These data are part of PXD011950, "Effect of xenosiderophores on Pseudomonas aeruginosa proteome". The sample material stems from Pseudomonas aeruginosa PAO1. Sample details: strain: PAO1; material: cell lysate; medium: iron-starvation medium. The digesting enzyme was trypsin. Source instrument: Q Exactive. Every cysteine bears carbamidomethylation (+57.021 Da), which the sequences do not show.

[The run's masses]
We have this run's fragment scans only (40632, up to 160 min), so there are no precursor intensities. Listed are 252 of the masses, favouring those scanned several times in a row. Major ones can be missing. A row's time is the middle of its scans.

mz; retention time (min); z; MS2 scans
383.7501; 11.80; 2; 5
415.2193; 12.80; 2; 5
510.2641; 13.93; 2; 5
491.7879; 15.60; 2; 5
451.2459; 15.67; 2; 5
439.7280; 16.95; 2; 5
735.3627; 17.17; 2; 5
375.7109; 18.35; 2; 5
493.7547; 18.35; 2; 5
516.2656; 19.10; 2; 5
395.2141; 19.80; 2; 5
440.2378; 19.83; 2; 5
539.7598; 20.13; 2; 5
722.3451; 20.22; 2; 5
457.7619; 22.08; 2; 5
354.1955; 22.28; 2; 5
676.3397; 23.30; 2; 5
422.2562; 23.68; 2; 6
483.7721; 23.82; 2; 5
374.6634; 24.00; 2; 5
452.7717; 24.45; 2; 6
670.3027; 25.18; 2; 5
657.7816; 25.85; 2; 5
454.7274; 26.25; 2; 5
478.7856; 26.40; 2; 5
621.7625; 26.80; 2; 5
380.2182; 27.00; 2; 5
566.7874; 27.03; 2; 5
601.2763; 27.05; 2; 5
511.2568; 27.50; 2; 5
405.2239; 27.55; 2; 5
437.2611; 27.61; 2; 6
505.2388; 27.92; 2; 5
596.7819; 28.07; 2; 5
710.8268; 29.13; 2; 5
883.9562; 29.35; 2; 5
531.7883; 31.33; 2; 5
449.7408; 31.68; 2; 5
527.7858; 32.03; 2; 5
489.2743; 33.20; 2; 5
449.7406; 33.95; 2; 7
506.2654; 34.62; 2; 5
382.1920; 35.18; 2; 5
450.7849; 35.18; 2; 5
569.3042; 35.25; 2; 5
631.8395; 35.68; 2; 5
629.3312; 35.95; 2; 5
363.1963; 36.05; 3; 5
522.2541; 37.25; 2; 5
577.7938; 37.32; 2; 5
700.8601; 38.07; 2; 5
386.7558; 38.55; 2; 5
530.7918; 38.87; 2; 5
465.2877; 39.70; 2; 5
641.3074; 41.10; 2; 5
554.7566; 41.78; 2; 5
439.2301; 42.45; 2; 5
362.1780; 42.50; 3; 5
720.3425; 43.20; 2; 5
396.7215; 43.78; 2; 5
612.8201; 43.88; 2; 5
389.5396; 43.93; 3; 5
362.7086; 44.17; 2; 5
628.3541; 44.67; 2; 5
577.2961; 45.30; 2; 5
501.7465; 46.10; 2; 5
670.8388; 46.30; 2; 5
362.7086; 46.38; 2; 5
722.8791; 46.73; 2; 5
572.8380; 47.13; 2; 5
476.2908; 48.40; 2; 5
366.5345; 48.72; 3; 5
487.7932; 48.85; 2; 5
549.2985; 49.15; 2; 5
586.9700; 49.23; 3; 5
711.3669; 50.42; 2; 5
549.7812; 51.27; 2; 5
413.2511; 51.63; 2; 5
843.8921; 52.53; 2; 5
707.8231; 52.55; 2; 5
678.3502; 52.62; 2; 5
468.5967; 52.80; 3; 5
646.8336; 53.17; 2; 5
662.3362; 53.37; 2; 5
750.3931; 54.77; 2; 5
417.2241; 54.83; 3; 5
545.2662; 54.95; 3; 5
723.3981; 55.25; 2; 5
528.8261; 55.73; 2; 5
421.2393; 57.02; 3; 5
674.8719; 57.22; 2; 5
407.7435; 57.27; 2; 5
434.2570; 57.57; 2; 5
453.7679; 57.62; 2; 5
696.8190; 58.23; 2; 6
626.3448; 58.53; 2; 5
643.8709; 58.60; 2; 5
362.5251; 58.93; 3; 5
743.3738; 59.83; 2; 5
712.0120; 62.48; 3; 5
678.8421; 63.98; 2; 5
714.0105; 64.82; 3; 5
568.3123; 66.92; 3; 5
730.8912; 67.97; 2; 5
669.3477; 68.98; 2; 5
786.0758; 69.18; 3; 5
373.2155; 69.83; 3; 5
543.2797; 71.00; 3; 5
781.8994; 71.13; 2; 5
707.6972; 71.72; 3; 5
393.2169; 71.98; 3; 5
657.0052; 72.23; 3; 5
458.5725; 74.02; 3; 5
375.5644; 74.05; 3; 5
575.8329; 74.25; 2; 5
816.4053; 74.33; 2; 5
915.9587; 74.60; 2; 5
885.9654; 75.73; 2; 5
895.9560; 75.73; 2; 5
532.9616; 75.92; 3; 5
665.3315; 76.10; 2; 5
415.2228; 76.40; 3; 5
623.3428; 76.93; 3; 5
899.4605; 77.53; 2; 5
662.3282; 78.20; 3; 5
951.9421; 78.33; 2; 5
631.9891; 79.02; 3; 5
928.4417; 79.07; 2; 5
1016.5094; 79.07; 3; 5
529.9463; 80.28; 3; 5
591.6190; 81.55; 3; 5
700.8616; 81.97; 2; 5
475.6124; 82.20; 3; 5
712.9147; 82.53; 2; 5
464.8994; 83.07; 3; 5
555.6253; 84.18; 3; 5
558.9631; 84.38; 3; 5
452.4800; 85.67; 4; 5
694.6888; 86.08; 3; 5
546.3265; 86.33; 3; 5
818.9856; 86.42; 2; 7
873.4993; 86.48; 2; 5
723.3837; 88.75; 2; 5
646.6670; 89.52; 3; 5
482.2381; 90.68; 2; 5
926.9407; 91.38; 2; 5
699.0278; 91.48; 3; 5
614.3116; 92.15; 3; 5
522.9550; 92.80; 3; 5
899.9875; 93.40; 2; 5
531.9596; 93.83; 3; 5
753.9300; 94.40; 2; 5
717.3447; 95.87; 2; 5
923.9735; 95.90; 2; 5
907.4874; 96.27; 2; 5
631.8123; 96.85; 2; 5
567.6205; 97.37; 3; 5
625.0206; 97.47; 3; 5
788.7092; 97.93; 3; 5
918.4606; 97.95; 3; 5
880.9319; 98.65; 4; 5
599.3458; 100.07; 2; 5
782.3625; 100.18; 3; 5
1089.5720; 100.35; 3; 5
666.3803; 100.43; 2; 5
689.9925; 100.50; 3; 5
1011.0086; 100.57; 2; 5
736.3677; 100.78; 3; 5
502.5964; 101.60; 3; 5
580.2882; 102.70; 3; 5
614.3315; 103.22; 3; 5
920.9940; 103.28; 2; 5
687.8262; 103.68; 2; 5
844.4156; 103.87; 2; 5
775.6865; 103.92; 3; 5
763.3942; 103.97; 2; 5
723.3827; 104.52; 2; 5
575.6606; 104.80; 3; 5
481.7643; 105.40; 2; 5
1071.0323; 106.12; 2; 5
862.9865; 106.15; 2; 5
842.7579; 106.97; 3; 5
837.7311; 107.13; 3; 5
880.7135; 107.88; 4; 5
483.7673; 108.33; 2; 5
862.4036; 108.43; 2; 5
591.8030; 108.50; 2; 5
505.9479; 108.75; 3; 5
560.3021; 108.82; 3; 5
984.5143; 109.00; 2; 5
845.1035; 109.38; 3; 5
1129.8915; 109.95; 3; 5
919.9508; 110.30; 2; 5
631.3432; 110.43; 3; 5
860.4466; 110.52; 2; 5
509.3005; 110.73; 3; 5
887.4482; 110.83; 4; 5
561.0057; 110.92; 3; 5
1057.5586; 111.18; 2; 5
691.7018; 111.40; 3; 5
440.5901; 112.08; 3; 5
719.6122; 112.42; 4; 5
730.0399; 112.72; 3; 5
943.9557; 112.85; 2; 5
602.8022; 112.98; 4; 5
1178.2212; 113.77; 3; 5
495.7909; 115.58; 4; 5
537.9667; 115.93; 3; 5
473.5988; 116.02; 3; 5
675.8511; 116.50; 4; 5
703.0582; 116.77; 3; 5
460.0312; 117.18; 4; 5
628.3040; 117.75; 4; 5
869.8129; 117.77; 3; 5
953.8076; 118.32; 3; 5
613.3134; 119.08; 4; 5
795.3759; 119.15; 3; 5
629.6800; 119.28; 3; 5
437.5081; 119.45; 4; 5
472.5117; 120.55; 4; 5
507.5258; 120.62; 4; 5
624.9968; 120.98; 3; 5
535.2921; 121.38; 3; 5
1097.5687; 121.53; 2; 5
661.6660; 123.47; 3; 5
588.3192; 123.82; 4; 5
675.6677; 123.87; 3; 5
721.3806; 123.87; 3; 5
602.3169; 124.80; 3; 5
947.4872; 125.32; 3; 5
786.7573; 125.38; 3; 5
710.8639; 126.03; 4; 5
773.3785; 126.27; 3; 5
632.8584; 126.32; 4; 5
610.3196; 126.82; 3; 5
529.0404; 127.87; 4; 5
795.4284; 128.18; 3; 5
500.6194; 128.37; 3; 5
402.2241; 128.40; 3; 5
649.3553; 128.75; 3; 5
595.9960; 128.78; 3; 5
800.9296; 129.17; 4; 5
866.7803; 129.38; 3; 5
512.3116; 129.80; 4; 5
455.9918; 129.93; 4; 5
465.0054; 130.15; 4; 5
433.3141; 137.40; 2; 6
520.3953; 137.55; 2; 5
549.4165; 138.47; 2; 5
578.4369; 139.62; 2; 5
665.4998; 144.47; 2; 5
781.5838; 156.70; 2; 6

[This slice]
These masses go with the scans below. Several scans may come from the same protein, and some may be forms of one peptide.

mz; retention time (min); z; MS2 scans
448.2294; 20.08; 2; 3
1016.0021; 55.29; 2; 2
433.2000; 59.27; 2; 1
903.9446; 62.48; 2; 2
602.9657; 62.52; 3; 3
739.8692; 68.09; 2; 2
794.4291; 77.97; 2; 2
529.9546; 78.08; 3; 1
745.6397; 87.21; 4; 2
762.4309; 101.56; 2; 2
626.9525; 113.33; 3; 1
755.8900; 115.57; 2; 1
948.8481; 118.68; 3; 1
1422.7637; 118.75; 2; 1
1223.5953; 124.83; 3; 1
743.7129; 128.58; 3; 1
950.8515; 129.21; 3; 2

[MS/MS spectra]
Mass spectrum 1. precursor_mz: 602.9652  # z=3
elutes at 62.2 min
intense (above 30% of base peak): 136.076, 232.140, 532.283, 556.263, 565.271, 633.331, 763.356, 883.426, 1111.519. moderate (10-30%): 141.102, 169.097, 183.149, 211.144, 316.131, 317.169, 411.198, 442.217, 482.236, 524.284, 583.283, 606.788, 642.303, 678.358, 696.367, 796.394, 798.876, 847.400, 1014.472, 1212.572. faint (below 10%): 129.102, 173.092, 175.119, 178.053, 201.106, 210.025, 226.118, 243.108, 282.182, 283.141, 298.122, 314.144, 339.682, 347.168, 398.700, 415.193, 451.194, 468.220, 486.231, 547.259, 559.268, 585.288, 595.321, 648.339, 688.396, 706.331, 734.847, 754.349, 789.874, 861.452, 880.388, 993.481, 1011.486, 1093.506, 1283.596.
Fragment annotation: 175.119 (y1), 232.140 (y2), 347.168 (y3), 532.283 (y5), 633.331 (y6), 317.169 (y6^2), 796.394 (y7), 398.700 (y7^2), 883.426 (y8), 442.217 (y8^2), 1014.472 (y9), 1111.519 (y10), 556.263 (y10^2), 1212.572 (y11), 606.788 (y11^2), 1283.596 (y12), 642.303 (y12^2), 706.331 (y13^2), 734.847 (y14^2), 763.356 (y15^2), 798.876 (y16^2), 847.400 (y17^2), 565.271 (y17^3), 211.144 (b2), 282.182 (b3), 524.284 (b6), 595.321 (b7), 696.367 (b8), 1011.486 (b11), 1093.506 (y10-18), 547.259 (y10-18^2), 754.349 (y15-18^2), 789.874 (y16-18^2), 678.358 (b8-18), 993.481 (b11-18), 183.149 (a2), 141.102 (internal PA-28), 169.097 (internal PA), 173.092 (internal AT), 226.118 (internal PAG), 243.108 (internal GGQ), 283.141 (internal PAGG), 298.122 (internal PMS-18), 314.144 (internal AGGQ), 316.131 (internal PMS), 411.198 (internal PAGGQ), 482.236 (internal PAGGQA), 136.076 (immonium Y)
Proposed sequence: LPAGGQATPMSYTGKDGR - 0.99
Source protein: Glucose dehydrogenase (gcd, Q9I1I5)

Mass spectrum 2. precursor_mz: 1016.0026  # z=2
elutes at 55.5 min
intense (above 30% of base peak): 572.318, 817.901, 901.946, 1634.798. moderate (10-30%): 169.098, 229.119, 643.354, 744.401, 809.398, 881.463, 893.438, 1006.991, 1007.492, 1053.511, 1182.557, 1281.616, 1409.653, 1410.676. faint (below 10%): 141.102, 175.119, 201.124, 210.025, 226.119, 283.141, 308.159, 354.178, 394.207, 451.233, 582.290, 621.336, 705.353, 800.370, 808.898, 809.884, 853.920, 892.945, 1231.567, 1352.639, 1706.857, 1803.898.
Fragment annotation: 175.119 (y1), 572.318 (y5), 643.354 (y6), 744.401 (y7), 881.463 (y8), 1053.511 (y10), 1182.557 (y11), 1281.616 (y12), 705.353 (y14^2), 1634.798 (y16), 817.901 (y16^2), 901.946 (y18^2), 229.119 (b2), 893.438 (b18^2), 808.898 (y16-18^2), 809.398 (y16-17^2), 892.945 (y18-18^2), 308.159 (b3-18), 201.124 (a2), 1006.991 (prec-18^2), 1007.492 (prec-17^2), 141.102 (internal PA-28), 169.098 (internal PA), 226.119 (internal PQ), 283.141 (internal PQG), 354.178 (internal APQG), 394.207 (internal PAPQ), 451.233 (internal PAPQG), 582.290 (internal PQGAVE)
Proposed sequence: EVPAPQGAVEGDHTAPTQAR - 0.99
Source protein: Glucose dehydrogenase (gcd, Q9I1I5)

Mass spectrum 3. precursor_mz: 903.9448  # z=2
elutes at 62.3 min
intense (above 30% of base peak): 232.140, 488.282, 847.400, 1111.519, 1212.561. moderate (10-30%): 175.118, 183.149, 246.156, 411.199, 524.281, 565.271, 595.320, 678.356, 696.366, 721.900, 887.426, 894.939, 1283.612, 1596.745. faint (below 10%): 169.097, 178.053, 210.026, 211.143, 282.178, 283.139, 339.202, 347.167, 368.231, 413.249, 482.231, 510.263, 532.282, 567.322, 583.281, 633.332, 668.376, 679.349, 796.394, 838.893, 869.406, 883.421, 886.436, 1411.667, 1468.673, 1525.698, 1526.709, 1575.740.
Same neutral mass as scan 1, in a different charge state and at about the same time. Shared peaks include scan 1's y5, y6, y7, y8, y10, y11, y12 and y17^2.
Fragment annotation: 175.118 (y1), 232.140 (y2), 347.167 (y3), 532.282 (y5), 633.332 (y6), 796.394 (y7), 883.421 (y8), 1111.519 (y10), 1212.561 (y11), 1283.612 (y12), 1411.667 (y13), 1468.673 (y14), 1525.698 (y15), 1596.745 (y16), 847.400 (y17^2), 211.143 (b2), 282.178 (b3), 339.202 (b4), 524.281 (b6), 595.320 (b7), 696.366 (b8), 1575.740 (b16), 838.893 (y17-17^2), 678.356 (b8-18), 183.149 (a2), 567.322 (a7), 668.376 (a8), 894.939 (prec-18^2), 169.097 (internal PA), 283.139 (internal PAGG), 411.199 (internal PAGGQ), 1526.709 (y15 iso1)
Proposed sequence: LPAGGQATPMSYTGKDGR - 0.99
Source protein: Glucose dehydrogenase (gcd, Q9I1I5)

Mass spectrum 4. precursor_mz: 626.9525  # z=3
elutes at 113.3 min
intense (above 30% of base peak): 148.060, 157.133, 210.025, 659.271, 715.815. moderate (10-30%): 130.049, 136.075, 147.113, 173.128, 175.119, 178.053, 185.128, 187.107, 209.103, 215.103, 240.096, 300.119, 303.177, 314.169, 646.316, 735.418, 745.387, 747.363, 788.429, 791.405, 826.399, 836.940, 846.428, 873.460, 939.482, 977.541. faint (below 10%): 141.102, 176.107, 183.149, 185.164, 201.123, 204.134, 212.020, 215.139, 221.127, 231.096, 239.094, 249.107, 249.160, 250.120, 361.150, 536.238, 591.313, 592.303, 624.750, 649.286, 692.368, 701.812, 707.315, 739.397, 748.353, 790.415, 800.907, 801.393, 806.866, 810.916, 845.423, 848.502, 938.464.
Fragment annotation: 148.060 (y1), 249.107 (y2), 185.128 (b2), 314.169 (b3), 536.238 (b9^2), 659.271 (b11^2), 715.815 (b12^2), 130.049 (y1-18), 231.096 (y2-18), 806.866 (b14-18^2), 157.133 (a2)
Proposed sequence: ALEMMDRHSMDLLSTE - 0.90
Source protein: Cell shape-determining protein MreB (mreB, Q9HVU0)

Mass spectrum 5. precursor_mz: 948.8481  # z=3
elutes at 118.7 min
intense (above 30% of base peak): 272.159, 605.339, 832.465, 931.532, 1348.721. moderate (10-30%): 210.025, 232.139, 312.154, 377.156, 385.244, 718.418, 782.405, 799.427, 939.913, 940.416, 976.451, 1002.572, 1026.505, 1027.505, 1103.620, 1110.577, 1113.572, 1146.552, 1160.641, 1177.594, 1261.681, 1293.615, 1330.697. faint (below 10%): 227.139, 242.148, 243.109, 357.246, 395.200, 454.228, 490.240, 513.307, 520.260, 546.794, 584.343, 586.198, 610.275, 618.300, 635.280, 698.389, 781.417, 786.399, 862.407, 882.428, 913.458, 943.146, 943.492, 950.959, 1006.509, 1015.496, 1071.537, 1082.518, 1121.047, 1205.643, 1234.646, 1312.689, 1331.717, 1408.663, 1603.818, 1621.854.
Fragment annotation: 232.139 (y2), 395.200 (y3), 605.339 (y5), 718.418 (y6), 832.465 (y7), 931.532 (y8), 1002.572 (y9), 1103.620 (y10), 1160.641 (y11), 1261.681 (y12), 1348.721 (y13), 1621.854 (y16), 272.159 (b3), 385.244 (b4), 513.307 (b5), 584.343 (b6), 698.389 (b7), 799.427 (b8), 1110.577 (b11), 1330.697 (y13-18), 781.417 (b8-18), 782.405 (b8-17), 1205.643 (b12-18), 357.246 (a4), 242.148 (internal IQ), 312.154 (internal PVD)
Proposed sequence: SALIQANTPVDISSVSTGTAVNIPLYGR - 0.90
Source protein: Spore coat protein U/FanG domain-containing protein (PA4648, Q9HVE4)

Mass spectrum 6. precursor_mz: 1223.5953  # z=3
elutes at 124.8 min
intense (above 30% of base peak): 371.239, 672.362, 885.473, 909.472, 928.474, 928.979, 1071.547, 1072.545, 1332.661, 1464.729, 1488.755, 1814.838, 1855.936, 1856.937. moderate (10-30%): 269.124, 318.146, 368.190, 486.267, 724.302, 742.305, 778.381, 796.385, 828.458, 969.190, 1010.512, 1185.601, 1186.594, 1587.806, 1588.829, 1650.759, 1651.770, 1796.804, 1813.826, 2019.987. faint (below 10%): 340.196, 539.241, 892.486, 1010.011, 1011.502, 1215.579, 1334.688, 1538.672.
Fragment annotation: 371.239 (y3), 486.267 (y4), 672.362 (y6), 828.458 (y8), 885.473 (y9), 1071.547 (y10), 1185.601 (y11), 1332.661 (y12), 1488.755 (y14), 1587.806 (y15), 1855.936 (y18), 928.474 (y18^2), 1010.011 (y19^2), 742.305 (b6), 1650.759 (b15), 1813.826 (b16), 1186.594 (y23-17^2), 724.302 (b6-18), 1796.804 (b16-17), 269.124 (internal PGN), 318.146 (internal YPG), 368.190 (internal PGNV), 539.241 (internal PPSEQ), 928.979 (y18^2 iso1), 1072.545 (y10 iso1), 1856.937 (y18 iso1)
Proposed sequence: YEGQYTPPSEQGSLIYPGNVGVFNWGGVSVDPVR - 0.90
Source protein: Glucose dehydrogenase (gcd, Q9I1I5)

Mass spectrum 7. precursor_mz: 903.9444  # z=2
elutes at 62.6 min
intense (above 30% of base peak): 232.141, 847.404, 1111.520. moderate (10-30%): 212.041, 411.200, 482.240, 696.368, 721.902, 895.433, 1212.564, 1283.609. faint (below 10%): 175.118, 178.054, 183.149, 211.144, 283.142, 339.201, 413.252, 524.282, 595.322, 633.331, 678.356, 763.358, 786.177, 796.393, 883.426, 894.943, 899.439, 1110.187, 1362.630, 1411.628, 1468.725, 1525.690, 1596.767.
The same neutral mass as scan 1, at another charge and at about the same time. Recurring here: scan 1's y6, y7, y8, y10, y11, y12, y15^2 and y17^2.
Fragment annotation: 175.118 (y1), 232.141 (y2), 633.331 (y6), 796.393 (y7), 883.426 (y8), 1111.520 (y10), 1212.564 (y11), 1283.609 (y12), 1525.690 (y15), 763.358 (y15^2), 1596.767 (y16), 847.404 (y17^2), 211.144 (b2), 339.201 (b4), 524.282 (b6), 595.322 (b7), 696.368 (b8), 678.356 (b8-18), 183.149 (a2), 894.943 (prec-18^2), 895.433 (prec-17^2), 283.142 (internal PAGG), 411.200 (internal PAGGQ)
Proposed sequence: LPAGGQATPMSYTGKDGR - 0.99
Source protein: Glucose dehydrogenase (gcd, Q9I1I5)

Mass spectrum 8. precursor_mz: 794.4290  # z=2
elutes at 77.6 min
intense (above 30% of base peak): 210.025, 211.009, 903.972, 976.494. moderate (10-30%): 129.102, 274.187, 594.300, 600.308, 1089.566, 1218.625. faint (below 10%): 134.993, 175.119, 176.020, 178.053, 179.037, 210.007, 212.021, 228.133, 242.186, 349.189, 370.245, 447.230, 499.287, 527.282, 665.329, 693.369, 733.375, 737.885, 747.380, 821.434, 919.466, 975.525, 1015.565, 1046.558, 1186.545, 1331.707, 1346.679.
Fragment annotation: 175.119 (y1), 274.187 (y2), 600.308 (y6), 747.380 (y7), 919.466 (y9), 976.494 (y10), 1089.566 (y11), 1218.625 (y12), 1346.679 (y13), 737.885 (y14^2), 242.186 (b2), 370.245 (b3), 499.287 (b4), 665.329 (y13-17^2)
Proposed sequence: IKQEIGTAFPGGDVR - 0.99
Source protein: Cell shape-determining protein MreB (mreB, Q9HVU0)

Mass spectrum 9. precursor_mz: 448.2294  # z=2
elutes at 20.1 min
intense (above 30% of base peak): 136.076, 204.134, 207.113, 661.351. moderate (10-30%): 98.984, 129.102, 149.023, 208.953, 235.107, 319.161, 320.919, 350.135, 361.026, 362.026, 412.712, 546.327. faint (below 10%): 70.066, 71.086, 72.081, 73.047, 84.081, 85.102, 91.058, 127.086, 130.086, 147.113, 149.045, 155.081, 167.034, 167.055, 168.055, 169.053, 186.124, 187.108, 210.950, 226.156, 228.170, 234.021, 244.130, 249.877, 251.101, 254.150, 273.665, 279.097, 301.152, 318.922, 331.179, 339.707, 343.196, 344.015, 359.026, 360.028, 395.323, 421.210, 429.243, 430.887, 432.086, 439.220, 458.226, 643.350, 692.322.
Fragment annotation: 147.113 (y1), 204.134 (y2), 319.161 (y3), 546.327 (y5), 273.665 (y5^2), 661.351 (y6), 331.179 (y6^2), 412.712 (y7^2), 235.107 (b2), 350.135 (b3), 692.322 (b6), 129.102 (y1-18), 130.086 (y1-17), 186.124 (y2-18), 187.108 (y2-17), 301.152 (y3-18), 429.243 (y4-18), 207.113 (a2), 439.220 (prec-18^2), 228.170 (internal VK), 244.130 (internal KD), 251.101 (internal YD-28), 279.097 (internal YD), 343.196 (internal DVK), 458.226 (internal DVKD), 72.081 (immonium V), 84.081 (immonium K-17), 136.076 (immonium Y)
Proposed sequence: AYDVKDGK - 0.99
Source protein: Glucose dehydrogenase (gcd, Q9I1I5)

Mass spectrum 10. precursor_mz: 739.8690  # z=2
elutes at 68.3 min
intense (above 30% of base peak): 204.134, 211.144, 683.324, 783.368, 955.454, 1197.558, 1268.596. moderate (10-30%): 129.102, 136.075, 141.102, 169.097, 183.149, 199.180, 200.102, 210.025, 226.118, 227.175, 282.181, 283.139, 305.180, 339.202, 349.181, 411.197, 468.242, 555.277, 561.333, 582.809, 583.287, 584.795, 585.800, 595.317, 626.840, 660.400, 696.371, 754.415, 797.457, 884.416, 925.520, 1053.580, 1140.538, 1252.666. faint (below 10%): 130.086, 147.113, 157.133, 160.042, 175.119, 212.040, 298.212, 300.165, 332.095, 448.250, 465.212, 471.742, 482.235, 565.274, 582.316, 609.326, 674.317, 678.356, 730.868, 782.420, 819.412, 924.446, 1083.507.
Against scan 1, this peptide measures about 328.15 Da lighter. Shared peaks include that scan's b2, b3, b7 and b8. Shifted by that mass: scan 1's y5 to 204.134 (y2 here), y6 to 305.180 (y3 here), y7 to 468.242 (y4 here), y8 to 555.277 (y5 here), y10 to 783.368 (y7 here).
Fragment annotation: 147.113 (y1), 204.134 (y2), 305.180 (y3), 468.242 (y4), 555.277 (y5), 783.368 (y7), 884.416 (y8), 955.454 (y9), 1083.507 (y10), 1140.538 (y11), 1197.558 (y12), 1268.596 (y13), 683.324 (y14^2), 211.144 (b2), 282.181 (b3), 339.202 (b4), 595.317 (b7), 696.371 (b8), 924.446 (b10), 129.102 (y1-18), 130.086 (y1-17), 674.317 (y14-18^2), 678.356 (b8-18), 183.149 (a2), 730.868 (prec-18^2), 141.102 (internal PA-28), 169.097 (internal PA), 200.102 (internal QA), 226.118 (internal PAG), 283.139 (internal PAGG), 411.197 (internal PAGGQ), 482.235 (internal PAGGQA), 136.075 (immonium Y)
Proposed sequence: LPAGGQATPMSYTGK - 0.99
Source protein: Glucose dehydrogenase (gcd, Q9I1I5)

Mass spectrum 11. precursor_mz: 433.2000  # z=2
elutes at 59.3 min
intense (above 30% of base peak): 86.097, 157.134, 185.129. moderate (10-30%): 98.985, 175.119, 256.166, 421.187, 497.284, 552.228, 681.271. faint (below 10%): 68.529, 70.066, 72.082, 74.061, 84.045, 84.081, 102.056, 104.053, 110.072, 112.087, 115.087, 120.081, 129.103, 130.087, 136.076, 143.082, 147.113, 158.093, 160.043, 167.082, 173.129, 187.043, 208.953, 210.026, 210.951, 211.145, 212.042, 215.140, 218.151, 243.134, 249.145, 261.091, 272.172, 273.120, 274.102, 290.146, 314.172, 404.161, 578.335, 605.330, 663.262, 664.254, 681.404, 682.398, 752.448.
Fragment annotation: 175.119 (y1), 290.146 (y2), 421.187 (y3), 552.228 (y4), 681.271 (y5), 185.129 (b2), 314.172 (b3), 158.093 (y1-17), 273.120 (y2-17), 404.161 (y3-17), 663.262 (y5-18), 157.134 (a2), 215.140 (internal LE-28), 243.134 (internal LE), 261.091 (internal EM), 84.045 (immonium E-18), 86.097 (immonium L/I), 102.056 (immonium E), 104.053 (immonium M), 112.087 (immonium R-17)
Proposed sequence: ALEMMDR - 0.99
Source protein: Cell shape-determining protein MreB (mreB, Q9HVU0)

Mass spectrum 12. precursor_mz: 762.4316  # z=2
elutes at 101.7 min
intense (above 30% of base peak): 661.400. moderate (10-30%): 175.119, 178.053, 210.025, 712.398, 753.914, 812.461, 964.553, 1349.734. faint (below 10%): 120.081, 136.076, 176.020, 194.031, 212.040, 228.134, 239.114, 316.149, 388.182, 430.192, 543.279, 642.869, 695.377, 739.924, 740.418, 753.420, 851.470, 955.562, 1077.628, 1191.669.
Fragment annotation: 175.119 (y1), 712.398 (y6), 661.400 (y11^2), 316.149 (b3), 430.192 (b4), 543.279 (b5), 812.461 (b7), 1349.734 (b12), 388.182 (y3-17), 695.377 (y6-17), 851.470 (y7-17), 964.553 (y8-17), 753.420 (prec-18^2), 753.914 (prec-17^2), 228.134 (internal LN)
Proposed sequence: SDLNLLRPPLTER - 0.99
Source protein: Glucose dehydrogenase (gcd, Q9I1I5)

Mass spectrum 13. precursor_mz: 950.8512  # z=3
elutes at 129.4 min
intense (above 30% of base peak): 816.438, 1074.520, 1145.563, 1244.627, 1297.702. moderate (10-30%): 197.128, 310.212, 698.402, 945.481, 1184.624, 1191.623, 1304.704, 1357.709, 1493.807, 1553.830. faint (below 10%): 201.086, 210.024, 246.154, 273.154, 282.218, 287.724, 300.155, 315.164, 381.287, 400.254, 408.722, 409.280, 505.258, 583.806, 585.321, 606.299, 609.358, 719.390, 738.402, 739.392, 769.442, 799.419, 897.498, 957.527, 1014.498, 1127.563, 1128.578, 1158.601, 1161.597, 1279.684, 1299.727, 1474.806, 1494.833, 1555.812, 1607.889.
Fragment annotation: 246.154 (y2), 505.258 (y4), 606.299 (y5), 719.390 (y6), 816.438 (y7), 408.722 (y7^2), 945.481 (y8), 1074.520 (y9), 1145.563 (y10), 1244.627 (y11), 1357.709 (y12), 1553.830 (y14), 585.321 (b5), 698.402 (b6), 769.442 (b7), 897.498 (b8), 1184.624 (b11), 1297.702 (b12), 1493.807 (b14), 799.419 (y7-17), 1127.563 (y10-18), 583.806 (b11-18^2), 1279.684 (b12-18), 738.402 (b14-18^2), 197.128 (internal PV), 201.086 (internal AE), 300.155 (internal VAE), 310.212 (internal LPV), 409.280 (internal PVIV), 609.358 (internal PVIVAE)
Proposed sequence: DLDKLLAQETGLPVIVAEEPLTCVAR - 0.99
Source protein: Cell shape-determining protein MreB (mreB, Q9HVU0)

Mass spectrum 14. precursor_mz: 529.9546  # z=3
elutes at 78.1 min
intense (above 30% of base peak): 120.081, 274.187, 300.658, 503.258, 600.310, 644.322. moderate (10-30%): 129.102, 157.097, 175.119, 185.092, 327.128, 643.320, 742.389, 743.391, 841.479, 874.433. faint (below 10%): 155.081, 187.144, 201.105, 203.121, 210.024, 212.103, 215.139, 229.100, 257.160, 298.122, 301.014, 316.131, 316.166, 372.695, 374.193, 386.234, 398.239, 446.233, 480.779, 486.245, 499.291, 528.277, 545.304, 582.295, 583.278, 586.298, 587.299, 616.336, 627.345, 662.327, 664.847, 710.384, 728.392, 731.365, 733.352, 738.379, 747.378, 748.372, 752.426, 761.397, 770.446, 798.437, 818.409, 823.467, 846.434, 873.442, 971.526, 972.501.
The same neutral mass as scan 8, in a different charge state. Recurring here: scan 8's b4, y1, y2, y6 and y7.
Fragment annotation: 175.119 (y1), 274.187 (y2), 446.233 (y4), 503.258 (y5), 600.310 (y6), 300.658 (y6^2), 747.378 (y7), 374.193 (y7^2), 818.409 (y8), 499.291 (b4), 770.446 (b7), 841.479 (b8), 257.160 (y2-17), 582.295 (y6-18), 583.278 (y6-17), 752.426 (b7-18), 823.467 (b8-18), 971.526 (b9-17), 155.081 (internal PG), 212.103 (internal PGG), 316.166 (internal AFP), 327.128 (internal PGGD), 120.081 (immonium F)
Proposed sequence: IKQEIGTAFPGGDVR - 0.99
Source protein: Cell shape-determining protein MreB (mreB, Q9HVU0)
Looks chimeric with: SPMVGTFYR/2 at m/z 529.26, with 185.092 (b2), 316.131 (b3), 586.298 (y4), 643.320 (y5), 742.389 (y6)

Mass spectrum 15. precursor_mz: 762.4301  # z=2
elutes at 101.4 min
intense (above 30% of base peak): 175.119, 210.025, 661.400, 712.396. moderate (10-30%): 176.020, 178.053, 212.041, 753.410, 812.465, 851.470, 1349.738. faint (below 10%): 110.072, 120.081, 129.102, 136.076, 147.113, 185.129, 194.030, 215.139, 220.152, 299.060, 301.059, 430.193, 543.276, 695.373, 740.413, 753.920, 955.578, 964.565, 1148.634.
Same precursor as scan 12 and at about the same time. The peaks in common include scan 12's b4, b5, b7, b12, y1, y6 and y11^2.
Fragment annotation: 175.119 (y1), 712.396 (y6), 661.400 (y11^2), 430.193 (b4), 543.276 (b5), 812.465 (b7), 1349.738 (b12), 695.373 (y6-17), 851.470 (y7-17), 753.920 (prec-17^2), 215.139 (internal LT)
Proposed sequence: SDLNLLRPPLTER - 0.90
Source protein: Glucose dehydrogenase (gcd, Q9I1I5)

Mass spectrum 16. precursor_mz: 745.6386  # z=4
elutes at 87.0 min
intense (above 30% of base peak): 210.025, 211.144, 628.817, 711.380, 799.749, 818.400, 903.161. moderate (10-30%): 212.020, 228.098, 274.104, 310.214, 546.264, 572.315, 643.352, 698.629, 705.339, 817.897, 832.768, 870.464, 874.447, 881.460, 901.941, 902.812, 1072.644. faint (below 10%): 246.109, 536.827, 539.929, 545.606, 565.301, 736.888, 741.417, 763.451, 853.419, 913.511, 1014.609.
Relative to scan 2, the neutral mass is about 948.53 Da heavier. The peaks in common include that scan's y5, y6, y8, y14^2, y16^2 and y18^2.
Fragment annotation: 572.315 (y5), 643.352 (y6), 881.460 (y8), 705.339 (y14^2), 817.897 (y16^2), 545.606 (y16^3), 853.419 (y17^2), 901.941 (y18^2), 799.749 (y23^3), 832.768 (y24^3), 870.464 (y25^3), 902.812 (y26^3), 274.104 (b3), 565.301 (b6-18), 246.109 (a3), 310.214 (internal PIV), 818.400 (y16^2 iso1)
Proposed sequence: DGTPIVPIREVPAPQGAVEGDHTAPTQAR - 0.90
Source protein: Glucose dehydrogenase (gcd, Q9I1I5)

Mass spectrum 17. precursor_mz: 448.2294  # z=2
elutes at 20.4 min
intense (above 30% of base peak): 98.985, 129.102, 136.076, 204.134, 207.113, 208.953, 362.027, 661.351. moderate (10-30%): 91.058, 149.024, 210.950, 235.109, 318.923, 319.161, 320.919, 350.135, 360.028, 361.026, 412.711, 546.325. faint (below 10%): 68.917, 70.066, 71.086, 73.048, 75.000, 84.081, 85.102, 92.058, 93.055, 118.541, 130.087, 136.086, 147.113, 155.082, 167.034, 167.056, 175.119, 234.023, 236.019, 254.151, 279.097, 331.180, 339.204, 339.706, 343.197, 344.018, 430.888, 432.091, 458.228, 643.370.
Same precursor as scan 9 and at about the same time. Recurring here: scan 9's b3, y1, y2, y3, y5, y6, y6^2 and y7^2.
Fragment annotation: 147.113 (y1), 204.134 (y2), 319.161 (y3), 546.325 (y5), 661.351 (y6), 331.180 (y6^2), 412.711 (y7^2), 235.109 (b2), 350.135 (b3), 129.102 (y1-18), 130.087 (y1-17), 207.113 (a2), 279.097 (internal YD), 343.197 (internal DVK), 458.228 (internal DVKD), 84.081 (immonium K-17), 136.076 (immonium Y)
Proposed sequence: AYDVKDGK - 0.99
Source protein: Glucose dehydrogenase (gcd, Q9I1I5)

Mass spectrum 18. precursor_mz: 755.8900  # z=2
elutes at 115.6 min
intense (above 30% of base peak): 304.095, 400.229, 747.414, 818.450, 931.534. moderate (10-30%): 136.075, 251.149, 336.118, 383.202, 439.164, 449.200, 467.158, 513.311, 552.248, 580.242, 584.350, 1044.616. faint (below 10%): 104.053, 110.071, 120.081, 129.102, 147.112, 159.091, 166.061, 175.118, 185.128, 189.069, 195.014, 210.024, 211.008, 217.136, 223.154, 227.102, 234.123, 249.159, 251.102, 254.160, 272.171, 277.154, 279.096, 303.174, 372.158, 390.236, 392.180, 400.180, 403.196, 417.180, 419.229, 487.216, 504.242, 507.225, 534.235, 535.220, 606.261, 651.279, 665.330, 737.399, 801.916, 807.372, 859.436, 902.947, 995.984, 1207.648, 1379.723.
Fragment annotation: 303.174 (y2), 400.229 (y3), 513.311 (y4), 584.350 (y5), 747.414 (y6), 818.450 (y7), 931.534 (y8), 1044.616 (y9), 1379.723 (y12), 189.069 (b2), 304.095 (b3), 467.158 (b4), 580.242 (b5), 383.202 (y3-17), 439.164 (a4), 552.248 (a5), 185.128 (internal IA), 249.159 (internal YI-28), 251.102 (internal DY-28), 254.160 (internal PR), 277.154 (internal YI), 279.096 (internal DY), 336.118 (internal GDY), 390.236 (internal YII), 392.180 (internal DYI), 419.229 (internal IAYA), 449.200 (internal GDYI), 104.053 (immonium M), 136.075 (immonium Y)
Proposed sequence: MGDYIIAYALPRQ - 0.99
Source protein: Glucose dehydrogenase (gcd, Q9I1I5)

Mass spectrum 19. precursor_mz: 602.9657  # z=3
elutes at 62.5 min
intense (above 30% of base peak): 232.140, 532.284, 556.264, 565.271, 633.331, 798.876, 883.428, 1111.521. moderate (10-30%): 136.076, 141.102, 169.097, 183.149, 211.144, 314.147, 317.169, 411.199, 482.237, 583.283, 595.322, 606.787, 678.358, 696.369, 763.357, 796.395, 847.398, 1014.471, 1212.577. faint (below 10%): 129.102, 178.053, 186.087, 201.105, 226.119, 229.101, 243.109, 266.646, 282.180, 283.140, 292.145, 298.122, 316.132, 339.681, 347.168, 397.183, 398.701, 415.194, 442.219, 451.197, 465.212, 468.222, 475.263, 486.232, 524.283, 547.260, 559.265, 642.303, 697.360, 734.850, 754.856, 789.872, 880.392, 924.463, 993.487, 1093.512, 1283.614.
Same neutral mass as scan 3, at another charge and at about the same time. Recurring here: scan 3's y5, y6, y7, y8, y10, y11, y12 and y17^2.
Fragment annotation: 232.140 (y2), 347.168 (y3), 475.263 (y4), 532.284 (y5), 266.646 (y5^2), 633.331 (y6), 317.169 (y6^2), 796.395 (y7), 398.701 (y7^2), 883.428 (y8), 442.219 (y8^2), 1014.471 (y9), 1111.521 (y10), 556.264 (y10^2), 1212.577 (y11), 606.787 (y11^2), 1283.614 (y12), 642.303 (y12^2), 734.850 (y14^2), 763.357 (y15^2), 798.876 (y16^2), 847.398 (y17^2), 565.271 (y17^3), 211.144 (b2), 282.180 (b3), 524.283 (b6), 595.322 (b7), 696.369 (b8), 924.463 (b10), 1093.512 (y10-18), 547.260 (y10-18^2), 789.872 (y16-18^2), 678.358 (b8-18), 993.487 (b11-18), 183.149 (a2), 141.102 (internal PA-28), 169.097 (internal PA), 186.087 (internal GQ), 201.105 (internal PM-28), 226.119 (internal PAG), 229.101 (internal PM), 243.109 (internal GGQ), 283.140 (internal PAGG), 298.122 (internal PMS-18), 314.147 (internal AGGQ), 316.132 (internal PMS), 411.199 (internal PAGGQ), 482.237 (internal PAGGQA), 136.076 (immonium Y)
Proposed sequence: LPAGGQATPMSYTGKDGR - 0.99
Source protein: Glucose dehydrogenase (gcd, Q9I1I5)

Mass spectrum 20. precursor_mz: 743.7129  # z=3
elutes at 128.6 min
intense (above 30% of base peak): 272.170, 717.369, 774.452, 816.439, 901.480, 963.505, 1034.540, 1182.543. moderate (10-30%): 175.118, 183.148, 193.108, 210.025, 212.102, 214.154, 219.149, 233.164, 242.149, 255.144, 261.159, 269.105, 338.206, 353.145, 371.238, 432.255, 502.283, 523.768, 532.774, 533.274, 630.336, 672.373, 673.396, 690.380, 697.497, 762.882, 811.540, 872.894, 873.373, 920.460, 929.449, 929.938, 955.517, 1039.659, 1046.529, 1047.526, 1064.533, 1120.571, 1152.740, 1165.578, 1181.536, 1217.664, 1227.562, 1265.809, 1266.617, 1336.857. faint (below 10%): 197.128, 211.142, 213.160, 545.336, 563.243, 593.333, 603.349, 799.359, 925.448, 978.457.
Fragment annotation: 175.118 (y1), 272.170 (y2), 371.238 (y3), 502.283 (y4), 630.336 (y5), 717.369 (y6), 816.439 (y7), 963.505 (y8), 1034.540 (y9), 1165.578 (y10), 242.149 (b2), 603.349 (b5), 690.380 (b6), 901.480 (b8), 1064.533 (b9), 1266.617 (b11), 255.144 (y2-17), 338.206 (b3-17), 672.373 (b6-18), 1046.529 (b9-18), 214.154 (a2), 197.128 (internal VP), 212.102 (internal PN), 1047.526 (b9-18 iso1)
Proposed sequence: QILFTSPNYMAFVSQMVPR - 0.99
Source protein: Glucose dehydrogenase (gcd, Q9I1I5)
Looks chimeric with: LFQDYDLALLEVNPLVIKK/3 at m/z 744.43, with 261.159 (b2), 697.497 (y6), 811.540 (y7), 1265.809 (y11), 1336.857 (y12)

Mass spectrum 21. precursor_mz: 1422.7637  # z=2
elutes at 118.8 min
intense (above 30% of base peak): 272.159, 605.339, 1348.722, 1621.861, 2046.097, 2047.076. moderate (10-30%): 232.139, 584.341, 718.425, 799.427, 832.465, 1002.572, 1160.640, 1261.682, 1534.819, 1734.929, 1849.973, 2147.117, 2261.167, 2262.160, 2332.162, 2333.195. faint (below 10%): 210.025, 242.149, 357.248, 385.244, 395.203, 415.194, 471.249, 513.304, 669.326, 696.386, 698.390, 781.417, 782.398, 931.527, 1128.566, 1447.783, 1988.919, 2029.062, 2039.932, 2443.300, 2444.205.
The same neutral mass as scan 5, at another charge and at about the same time. The peaks in common include scan 5's y6, y7, y8, y9, y11, y12, y13 and y16.
Fragment annotation: 232.139 (y2), 395.203 (y3), 605.339 (y5), 718.425 (y6), 832.465 (y7), 931.527 (y8), 1002.572 (y9), 1160.640 (y11), 1261.682 (y12), 1348.722 (y13), 1447.783 (y14), 1534.819 (y15), 1621.861 (y16), 1734.929 (y17), 1849.973 (y18), 2046.097 (y20), 2147.117 (y21), 2261.167 (y22), 272.159 (b3), 385.244 (b4), 513.304 (b5), 584.341 (b6), 698.390 (b7), 799.427 (b8), 2029.062 (y20-17), 781.417 (b8-18), 782.398 (b8-17), 357.248 (a4), 242.149 (internal IQ), 415.194 (internal QANT), 2262.160 (y22 iso1)
Proposed sequence: SALIQANTPVDISSVSTGTAVNIPLYGR - 0.99
Source protein: Spore coat protein U/FanG domain-containing protein (PA4648, Q9HVE4)

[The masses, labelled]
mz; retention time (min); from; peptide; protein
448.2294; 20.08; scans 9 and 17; AYDVKDGK; gcd
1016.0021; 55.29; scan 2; EVPAPQGAVEGDHTAPTQAR; gcd
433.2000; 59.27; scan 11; ALEMMDR; mreB
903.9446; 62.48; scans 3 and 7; LPAGGQATPMSYTGKDGR; gcd
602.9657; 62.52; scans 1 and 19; LPAGGQATPMSYTGKDGR; gcd
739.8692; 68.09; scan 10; LPAGGQATPMSYTGK; gcd
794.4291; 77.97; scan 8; IKQEIGTAFPGGDVR; mreB
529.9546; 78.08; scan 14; IKQEIGTAFPGGDVR; mreB
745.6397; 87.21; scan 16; DGTPIVPIREVPAPQGAVEGDHTAPTQAR; gcd
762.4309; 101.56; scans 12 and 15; SDLNLLRPPLTER; gcd
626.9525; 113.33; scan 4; ALEMMDRHSMDLLSTE; mreB
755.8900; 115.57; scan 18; MGDYIIAYALPRQ; gcd
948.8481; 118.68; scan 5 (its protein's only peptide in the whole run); SALIQANTPVDISSVSTGTAVNIPLYGR; Spore coat protein U/FanG domain-containing protein (Q9HVE4) (rests on one peptide)
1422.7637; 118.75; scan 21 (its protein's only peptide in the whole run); SALIQANTPVDISSVSTGTAVNIPLYGR; Spore coat protein U/FanG domain-containing protein (Q9HVE4) (rests on one peptide)
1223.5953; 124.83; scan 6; YEGQYTPPSEQGSLIYPGNVGVFNWGGVSVDPVR; gcd
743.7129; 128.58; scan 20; QILFTSPNYMAFVSQMVPR; gcd
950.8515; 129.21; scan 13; DLDKLLAQETGLPVIVAEEPLTCVAR; mreB

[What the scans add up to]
- Scans 1, 2, 3, 6, 7, 9, 10, 12, 15, 16, 17, 18, 19 and 20: 9 peptides of Glucose dehydrogenase (gcd, Q9I1I5). These scans cover residues 522-563, 585-637, 743-750, 757-774 and 791-803 of its 803 residues.
- Scans 4, 8, 11, 13 and 14: 4 peptides of Cell shape-determining protein MreB (mreB, Q9HVU0). These scans cover residues 216-230, 300-325 and 330-345 of its 345 residues.